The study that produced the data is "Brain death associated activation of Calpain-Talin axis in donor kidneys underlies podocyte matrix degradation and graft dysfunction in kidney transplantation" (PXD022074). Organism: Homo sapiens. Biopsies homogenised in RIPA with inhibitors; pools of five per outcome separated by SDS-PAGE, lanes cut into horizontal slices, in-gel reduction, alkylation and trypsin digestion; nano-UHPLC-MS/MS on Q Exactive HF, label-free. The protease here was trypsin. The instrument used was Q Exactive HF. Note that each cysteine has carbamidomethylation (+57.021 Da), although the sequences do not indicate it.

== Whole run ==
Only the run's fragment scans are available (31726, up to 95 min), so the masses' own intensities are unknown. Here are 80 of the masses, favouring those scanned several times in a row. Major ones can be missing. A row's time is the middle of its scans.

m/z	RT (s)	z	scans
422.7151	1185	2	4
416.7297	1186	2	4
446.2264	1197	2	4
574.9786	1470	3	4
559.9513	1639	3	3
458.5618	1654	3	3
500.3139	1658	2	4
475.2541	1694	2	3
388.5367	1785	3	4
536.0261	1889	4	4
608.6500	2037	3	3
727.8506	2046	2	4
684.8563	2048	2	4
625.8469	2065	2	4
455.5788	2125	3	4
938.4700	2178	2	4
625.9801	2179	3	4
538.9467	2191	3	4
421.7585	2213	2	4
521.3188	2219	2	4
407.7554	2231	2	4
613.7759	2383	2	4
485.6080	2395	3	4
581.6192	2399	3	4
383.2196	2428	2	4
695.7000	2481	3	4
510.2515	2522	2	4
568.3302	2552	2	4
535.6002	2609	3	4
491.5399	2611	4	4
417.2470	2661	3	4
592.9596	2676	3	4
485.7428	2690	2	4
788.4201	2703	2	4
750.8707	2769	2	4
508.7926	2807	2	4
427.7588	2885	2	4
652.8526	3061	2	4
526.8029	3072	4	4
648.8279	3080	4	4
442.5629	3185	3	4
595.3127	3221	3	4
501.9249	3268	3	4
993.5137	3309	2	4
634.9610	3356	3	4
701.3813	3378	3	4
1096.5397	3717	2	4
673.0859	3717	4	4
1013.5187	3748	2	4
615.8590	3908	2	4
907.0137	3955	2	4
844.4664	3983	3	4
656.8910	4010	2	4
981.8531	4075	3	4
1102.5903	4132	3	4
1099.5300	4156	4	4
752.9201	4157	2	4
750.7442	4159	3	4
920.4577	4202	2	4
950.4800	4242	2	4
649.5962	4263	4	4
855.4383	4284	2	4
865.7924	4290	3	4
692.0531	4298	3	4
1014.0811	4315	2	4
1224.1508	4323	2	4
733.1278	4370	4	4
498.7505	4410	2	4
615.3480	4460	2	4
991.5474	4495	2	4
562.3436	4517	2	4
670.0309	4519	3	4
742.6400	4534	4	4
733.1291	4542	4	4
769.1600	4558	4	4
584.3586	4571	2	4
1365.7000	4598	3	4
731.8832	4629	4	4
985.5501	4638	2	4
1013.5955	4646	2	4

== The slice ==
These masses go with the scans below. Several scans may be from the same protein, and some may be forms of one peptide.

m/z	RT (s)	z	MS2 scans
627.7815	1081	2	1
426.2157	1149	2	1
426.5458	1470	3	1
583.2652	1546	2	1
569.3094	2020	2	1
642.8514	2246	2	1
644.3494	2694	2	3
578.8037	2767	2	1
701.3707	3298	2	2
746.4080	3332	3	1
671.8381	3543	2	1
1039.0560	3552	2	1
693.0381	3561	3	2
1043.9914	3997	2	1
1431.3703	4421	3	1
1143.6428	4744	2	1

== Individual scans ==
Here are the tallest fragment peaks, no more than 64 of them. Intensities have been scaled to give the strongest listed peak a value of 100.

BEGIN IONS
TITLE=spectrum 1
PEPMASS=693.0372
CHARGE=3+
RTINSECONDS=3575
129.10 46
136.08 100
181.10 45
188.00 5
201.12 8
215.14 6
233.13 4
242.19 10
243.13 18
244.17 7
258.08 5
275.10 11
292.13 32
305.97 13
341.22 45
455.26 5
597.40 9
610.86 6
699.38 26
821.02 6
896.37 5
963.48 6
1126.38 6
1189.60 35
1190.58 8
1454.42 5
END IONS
Possible sequences: {"YQLEIKIPETYPFNPPK": 0.90}
Fragment matches: 244.17 [y2] | 341.22 [y3] | 455.26 [y4] | 699.38 [y6] | 1189.60 [y10] | 292.13 [b2] | 129.10 [y1-H2O] | 275.10 [b2-NH3] | 215.14 [int. LE-CO] | 242.19 [int. IK] | 243.13 [int. LE] | 136.08 [imm(Y)]

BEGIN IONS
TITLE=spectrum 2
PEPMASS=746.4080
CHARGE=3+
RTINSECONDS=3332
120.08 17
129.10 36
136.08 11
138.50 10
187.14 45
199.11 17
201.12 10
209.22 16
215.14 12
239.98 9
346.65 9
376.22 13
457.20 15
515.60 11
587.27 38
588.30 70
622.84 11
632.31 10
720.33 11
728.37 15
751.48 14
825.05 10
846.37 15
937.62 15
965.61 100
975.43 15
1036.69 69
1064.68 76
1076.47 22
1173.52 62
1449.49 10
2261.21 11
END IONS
Possible sequences: {"TLSLRPLLAVPTEEEPDSAAK": 0.90}
Fragment matches: 376.22 [y4] | 588.30 [y6] | 846.37 [y8] | 975.43 [y9] | 1076.47 [y10] | 1173.52 [y11] | 587.27 [y11^2] | 215.14 [b2] | 965.61 [b9] | 1064.68 [b10] | 129.10 [y1-H2O] | 201.12 [y2-NH3] | 187.14 [a2] | 937.62 [a9] | 1036.69 [a10] | 199.11 [int. PT]

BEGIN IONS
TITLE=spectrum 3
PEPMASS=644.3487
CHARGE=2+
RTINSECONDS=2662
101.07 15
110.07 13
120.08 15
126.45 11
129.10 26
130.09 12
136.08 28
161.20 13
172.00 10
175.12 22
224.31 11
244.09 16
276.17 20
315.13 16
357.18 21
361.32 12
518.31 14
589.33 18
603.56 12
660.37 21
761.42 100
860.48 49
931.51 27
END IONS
Possible sequences: {"IDQAVTAALETR": 0.99}
Fragment matches: 175.12 [y1] | 276.17 [y2] | 589.33 [y5] | 660.37 [y6] | 761.42 [y7] | 860.48 [y8] | 931.51 [y9] | 357.18 [b3] | 244.09 [int. DQ] | 315.13 [int. DQA] | 101.07 [imm(Q)]

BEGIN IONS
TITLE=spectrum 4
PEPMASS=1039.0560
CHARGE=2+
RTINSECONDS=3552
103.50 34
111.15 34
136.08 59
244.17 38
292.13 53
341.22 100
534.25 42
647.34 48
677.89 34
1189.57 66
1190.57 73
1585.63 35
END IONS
Same neutral mass as scan 1, at another charge and at about the same time. Recurring here: that scan's b2, y2 and y3.
Possible sequences: {"YQLEIKIPETYPFNPPK": 0.90}
Fragment matches: 244.17 [y2] | 341.22 [y3] | 292.13 [b2] | 534.25 [b4] | 647.34 [b5] | 136.08 [imm(Y)]

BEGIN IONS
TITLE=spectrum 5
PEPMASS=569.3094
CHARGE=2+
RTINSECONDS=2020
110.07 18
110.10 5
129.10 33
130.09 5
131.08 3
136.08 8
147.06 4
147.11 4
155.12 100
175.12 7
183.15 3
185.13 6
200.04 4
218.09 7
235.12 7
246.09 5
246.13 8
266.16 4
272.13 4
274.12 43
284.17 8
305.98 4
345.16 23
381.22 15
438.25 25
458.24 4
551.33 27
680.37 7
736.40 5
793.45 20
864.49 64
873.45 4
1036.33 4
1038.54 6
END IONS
Possible sequences: no peptide assigned

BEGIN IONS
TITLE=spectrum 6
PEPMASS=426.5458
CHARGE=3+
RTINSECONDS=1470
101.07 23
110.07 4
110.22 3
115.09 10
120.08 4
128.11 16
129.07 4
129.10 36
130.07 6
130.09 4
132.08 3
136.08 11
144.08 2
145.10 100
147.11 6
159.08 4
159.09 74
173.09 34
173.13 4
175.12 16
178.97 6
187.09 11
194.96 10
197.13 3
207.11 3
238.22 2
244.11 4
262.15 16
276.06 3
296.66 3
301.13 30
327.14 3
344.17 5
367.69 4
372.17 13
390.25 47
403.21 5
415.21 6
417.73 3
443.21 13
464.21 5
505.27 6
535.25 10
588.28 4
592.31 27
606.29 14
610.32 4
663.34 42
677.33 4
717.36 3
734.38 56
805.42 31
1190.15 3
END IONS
Possible sequences: {"TAGGWAAASDSRK": 0.99}
Fragment matches: 147.11 [y1] | 390.25 [y3] | 505.27 [y4] | 592.31 [y5] | 296.66 [y5^2] | 663.34 [y6] | 734.38 [y7] | 367.69 [y7^2] | 805.42 [y8] | 403.21 [y8^2] | 173.09 [b2] | 129.10 [y1-H2O] | 130.09 [y1-NH3] | 717.36 [y7-NH3] | 145.10 [a2] | 101.07 [int. AG-CO] | 129.07 [int. AG] | 159.08 [int. AS] | 244.11 [int. GW] | 301.13 [int. GGW] | 372.17 [int. AGGW] | 159.09 [imm(W)]

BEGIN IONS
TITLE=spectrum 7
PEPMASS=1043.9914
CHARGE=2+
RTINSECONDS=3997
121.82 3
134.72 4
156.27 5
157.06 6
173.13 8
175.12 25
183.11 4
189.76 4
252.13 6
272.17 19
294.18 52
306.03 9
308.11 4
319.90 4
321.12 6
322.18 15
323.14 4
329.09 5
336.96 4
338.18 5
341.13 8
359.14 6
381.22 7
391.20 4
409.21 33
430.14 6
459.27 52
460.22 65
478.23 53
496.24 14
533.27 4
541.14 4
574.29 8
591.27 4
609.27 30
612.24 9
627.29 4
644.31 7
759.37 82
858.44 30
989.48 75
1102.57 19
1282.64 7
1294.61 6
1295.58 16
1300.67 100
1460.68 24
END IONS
Possible sequences: {"[-17.0265]-QPLSSMCPTIMVGQDGQVR": 0.99}
Fragment matches: 175.12 [y1] | 459.27 [y4] | 574.29 [y5] | 759.37 [y7] | 858.44 [y8] | 989.48 [y9] | 1102.57 [y10] | 1300.67 [y12] | 322.18 [b3] | 409.21 [b4] | 496.24 [b5] | 1282.64 [y12-H2O] | 391.20 [b4-H2O] | 478.23 [b5-H2O] | 609.27 [b6-H2O] | 294.18 [a3] | 381.22 [a4]

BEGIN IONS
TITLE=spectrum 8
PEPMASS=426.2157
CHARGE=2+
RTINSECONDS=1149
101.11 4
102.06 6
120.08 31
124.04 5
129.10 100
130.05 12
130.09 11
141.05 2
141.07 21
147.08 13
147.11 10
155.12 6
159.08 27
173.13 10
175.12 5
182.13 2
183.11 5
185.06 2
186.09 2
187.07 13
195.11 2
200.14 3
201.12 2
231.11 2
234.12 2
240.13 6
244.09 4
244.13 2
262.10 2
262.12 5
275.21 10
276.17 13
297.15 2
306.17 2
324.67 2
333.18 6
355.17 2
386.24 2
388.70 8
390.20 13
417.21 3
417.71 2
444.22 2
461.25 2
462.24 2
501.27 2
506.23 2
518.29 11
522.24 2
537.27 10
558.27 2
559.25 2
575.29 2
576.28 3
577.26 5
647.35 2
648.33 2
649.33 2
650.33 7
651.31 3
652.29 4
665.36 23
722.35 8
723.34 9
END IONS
Possible sequences: {"GEFNEKK": 0.95}
Fragment matches: 147.11 [y1] | 275.21 [y2] | 518.29 [y4] | 665.36 [y5] | 333.18 [y5^2] | 187.07 [b2] | 129.10 [y1-H2O] | 130.09 [y1-NH3] | 386.24 [y3-H2O] | 501.27 [y4-NH3] | 647.35 [y5-H2O] | 648.33 [y5-NH3] | 324.67 [y5-NH3^2] | 388.70 [y6-H2O^2] | 159.08 [a2] | 417.21 [precursor-H2O^2] | 417.71 [precursor-NH3^2] | 101.11 [imm(K)] | 102.06 [imm(E)] | 120.08 [imm(F)]

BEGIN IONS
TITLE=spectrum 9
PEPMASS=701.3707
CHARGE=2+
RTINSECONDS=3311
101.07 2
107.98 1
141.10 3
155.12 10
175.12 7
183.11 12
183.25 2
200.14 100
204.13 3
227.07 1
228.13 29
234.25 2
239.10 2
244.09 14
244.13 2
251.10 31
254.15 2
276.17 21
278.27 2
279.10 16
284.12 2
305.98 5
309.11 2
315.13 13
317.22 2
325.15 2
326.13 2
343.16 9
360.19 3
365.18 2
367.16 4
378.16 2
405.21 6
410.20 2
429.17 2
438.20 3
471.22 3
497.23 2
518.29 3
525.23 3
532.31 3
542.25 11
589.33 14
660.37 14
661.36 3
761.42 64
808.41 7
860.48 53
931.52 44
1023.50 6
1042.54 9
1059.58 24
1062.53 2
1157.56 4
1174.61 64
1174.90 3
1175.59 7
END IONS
Compared with scan 3, this peptide measures about 114.04 Da heavier. The peaks in common include scan 3's y1, y2, y5, y6, y7, y8 and y9. Moved by the same mass: scan 3's b3 to 471.22 (b4 here).
Possible sequences: {"NIDQAVTAALETR": 0.99}
Fragment matches: 175.12 [y1] | 276.17 [y2] | 405.21 [y3] | 518.29 [y4] | 589.33 [y5] | 660.37 [y6] | 761.42 [y7] | 860.48 [y8] | 931.52 [y9] | 1059.58 [y10] | 1174.61 [y11] | 228.13 [b2] | 343.16 [b3] | 471.22 [b4] | 542.25 [b5] | 1042.54 [y10-NH3] | 325.15 [b3-H2O] | 326.13 [b3-NH3] | 525.23 [b5-NH3] | 200.14 [a2] | 244.09 [int. DQ] | 244.13 [int. TAA] | 315.13 [int. DQA] | 101.07 [imm(Q)]
Probable second peptide in the scan: DYVSQFEGSALGK (2+), giving 204.13 [y2] | 279.10 [b2] | 317.22 [y3] | 378.16 [b3] | 532.31 [y6] | 808.41 [y8]

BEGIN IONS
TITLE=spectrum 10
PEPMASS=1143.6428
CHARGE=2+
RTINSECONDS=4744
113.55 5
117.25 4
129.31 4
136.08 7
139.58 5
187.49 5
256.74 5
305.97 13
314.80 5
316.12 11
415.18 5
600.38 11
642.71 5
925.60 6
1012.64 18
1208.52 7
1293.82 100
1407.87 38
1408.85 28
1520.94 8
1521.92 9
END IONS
Possible sequences: {"VDAEYTSLNPALSLLVAALAVR": 0.90}
Fragment matches: 600.38 [y6] | 925.60 [y9] | 1012.64 [y10] | 1293.82 [y13] | 1407.87 [y14] | 1520.94 [y15] | 415.18 [b4] | 316.12 [int. DAE] | 136.08 [imm(Y)]

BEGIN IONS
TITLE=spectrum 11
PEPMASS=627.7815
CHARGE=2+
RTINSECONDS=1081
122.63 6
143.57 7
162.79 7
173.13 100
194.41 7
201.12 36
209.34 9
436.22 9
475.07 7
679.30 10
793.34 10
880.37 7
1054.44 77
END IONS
Possible sequences: {"TVSSSNGGESSSR": 0.90}
Fragment matches: 436.22 [y4] | 679.30 [y7] | 793.34 [y8] | 880.37 [y9] | 1054.44 [y11] | 201.12 [b2] | 173.13 [a2]

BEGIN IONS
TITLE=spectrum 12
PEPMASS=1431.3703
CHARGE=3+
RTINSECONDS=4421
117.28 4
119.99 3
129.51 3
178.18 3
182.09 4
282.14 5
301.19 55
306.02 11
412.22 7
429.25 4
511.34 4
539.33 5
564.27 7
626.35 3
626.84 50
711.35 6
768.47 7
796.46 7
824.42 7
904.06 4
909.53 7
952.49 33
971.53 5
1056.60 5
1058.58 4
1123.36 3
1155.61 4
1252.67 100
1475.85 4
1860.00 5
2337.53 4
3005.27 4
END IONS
Possible sequences: {"VRSPVSGILFNNEMDDFSSPSITNEFGVPPSPANFIQPGK": 0.90}
Fragment matches: 301.19 [y3] | 429.25 [y4] | 971.53 [y9] | 1058.58 [y10] | 1155.61 [y11] | 1252.67 [y12] | 626.84 [y12^2] | 539.33 [b5] | 626.35 [b6] | 796.46 [b8] | 909.53 [b9] | 1056.60 [b10] | 412.22 [y4-NH3] | 768.47 [a8] | 282.14 [int. PPS] | 564.27 [int. PPSPAN]

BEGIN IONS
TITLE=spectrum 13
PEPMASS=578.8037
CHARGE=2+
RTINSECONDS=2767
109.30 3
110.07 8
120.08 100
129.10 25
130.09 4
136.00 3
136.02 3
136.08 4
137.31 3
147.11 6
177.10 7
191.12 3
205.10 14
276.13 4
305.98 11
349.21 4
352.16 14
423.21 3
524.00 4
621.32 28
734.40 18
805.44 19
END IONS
Possible sequences: {"FGFAIGSQTTK": 0.99}
Fragment matches: 147.11 [y1] | 349.21 [y3] | 621.32 [y6] | 734.40 [y7] | 805.44 [y8] | 205.10 [b2] | 352.16 [b3] | 423.21 [b4] | 129.10 [y1-H2O] | 130.09 [y1-NH3] | 177.10 [a2] | 276.13 [int. GFA] | 120.08 [imm(F)]

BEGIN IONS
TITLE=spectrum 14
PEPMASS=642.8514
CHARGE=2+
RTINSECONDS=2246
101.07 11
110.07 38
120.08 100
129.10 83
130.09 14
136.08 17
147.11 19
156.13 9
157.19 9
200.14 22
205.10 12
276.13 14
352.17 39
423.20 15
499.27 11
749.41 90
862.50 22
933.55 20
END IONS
Compared with scan 13, the neutral mass is about 128.10 Da heavier. Recurring here: that scan's b2, b3, b4 and y1. Moved by the same mass: that scan's y6 to 749.41 (y7 here), y7 to 862.50 (y8 here), y8 to 933.55 (y9 here).
Possible sequences: {"FGFAIGSQTTKK": 0.90}
Fragment matches: 147.11 [y1] | 749.41 [y7] | 862.50 [y8] | 933.55 [y9] | 205.10 [b2] | 352.17 [b3] | 423.20 [b4] | 129.10 [y1-H2O] | 130.09 [y1-NH3] | 276.13 [int. GFA] | 101.07 [imm(Q)] | 120.08 [imm(F)]

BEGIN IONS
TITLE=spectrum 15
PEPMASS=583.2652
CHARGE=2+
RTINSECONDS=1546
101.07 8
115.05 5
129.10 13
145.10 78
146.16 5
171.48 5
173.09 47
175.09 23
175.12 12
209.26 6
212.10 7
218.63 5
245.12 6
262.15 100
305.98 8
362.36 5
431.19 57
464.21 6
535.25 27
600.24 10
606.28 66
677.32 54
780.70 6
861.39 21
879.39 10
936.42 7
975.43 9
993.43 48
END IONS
Possible sequences: {"TAGGW[+15.9949]AAASDSR": 0.90}
Fragment matches: 175.12 [y1] | 262.15 [y2] | 464.21 [y4] | 535.25 [y5] | 606.28 [y6] | 677.32 [y7] | 879.39 [y8] | 936.42 [y9] | 993.43 [y10] | 173.09 [b2] | 245.12 [y2-NH3] | 861.39 [y8-H2O] | 431.19 [y8-H2O^2] | 975.43 [y10-H2O] | 212.10 [b3-H2O] | 145.10 [a2] | 115.05 [int. GG]

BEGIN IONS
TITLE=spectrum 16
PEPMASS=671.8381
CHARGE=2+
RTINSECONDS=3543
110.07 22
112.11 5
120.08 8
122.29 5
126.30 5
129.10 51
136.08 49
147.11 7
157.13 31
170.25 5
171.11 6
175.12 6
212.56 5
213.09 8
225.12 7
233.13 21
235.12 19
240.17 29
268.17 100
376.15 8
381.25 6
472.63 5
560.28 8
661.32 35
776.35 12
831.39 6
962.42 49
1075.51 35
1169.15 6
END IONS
Possible sequences: unassigned

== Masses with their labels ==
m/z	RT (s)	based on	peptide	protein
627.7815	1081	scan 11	TVSSSNGGESSSR	PCNP
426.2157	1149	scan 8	GEFNEKK	CD151
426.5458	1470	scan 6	TAGGWAAASDSRK	GGT1 (or a close relative)
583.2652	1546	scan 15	TAGGW[+15.9949]AAASDSR	GGT1 (or a close relative)
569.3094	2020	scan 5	no label	-
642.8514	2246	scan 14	FGFAIGSQTTKK	PCNP
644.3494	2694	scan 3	IDQAVTAALETR	GGT1 (or a close relative)
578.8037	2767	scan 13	FGFAIGSQTTK	PCNP
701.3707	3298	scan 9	NIDQAVTAALETR	GGT1 (or a close relative)
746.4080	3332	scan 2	TLSLRPLLAVPTEEEPDSAAK	PRODH2
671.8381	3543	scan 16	no label	-
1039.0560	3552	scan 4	YQLEIKIPETYPFNPPK	UBE2K
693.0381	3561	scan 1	YQLEIKIPETYPFNPPK	UBE2K
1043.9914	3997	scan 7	[-17.0265]-QPLSSMCPTIMVGQDGQVR	GGT1 (or a close relative)
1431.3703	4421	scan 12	VRSPVSGILFNNEMDDFSSPSITNEFGVPPSPANFIQPGK	GGT1
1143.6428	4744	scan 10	VDAEYTSLNPALSLLVAALAVR	PRODH2

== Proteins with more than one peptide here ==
- Scans 2 and 10: 2 peptides of Hydroxyproline dehydrogenase (PRODH2, Q9UF12). These scans cover residues 102-122 and 237-258 of its 460 residues.
- Scans 3, 6, 7, 9, 12 and 15: 6 peptides of Glutathione hydrolase 1 proenzyme (GGT1, P19440). These scans cover residues 408-466, 518-530 and 550-562 of its 569 residues. 5 of the peptides could also come from a close relative.
- Scans 11, 13 and 14: 3 peptides of PEST proteolytic signal-containing nuclear protein (PCNP, Q8WW12). These scans cover residues 35-47 and 71-82 of its 178 residues.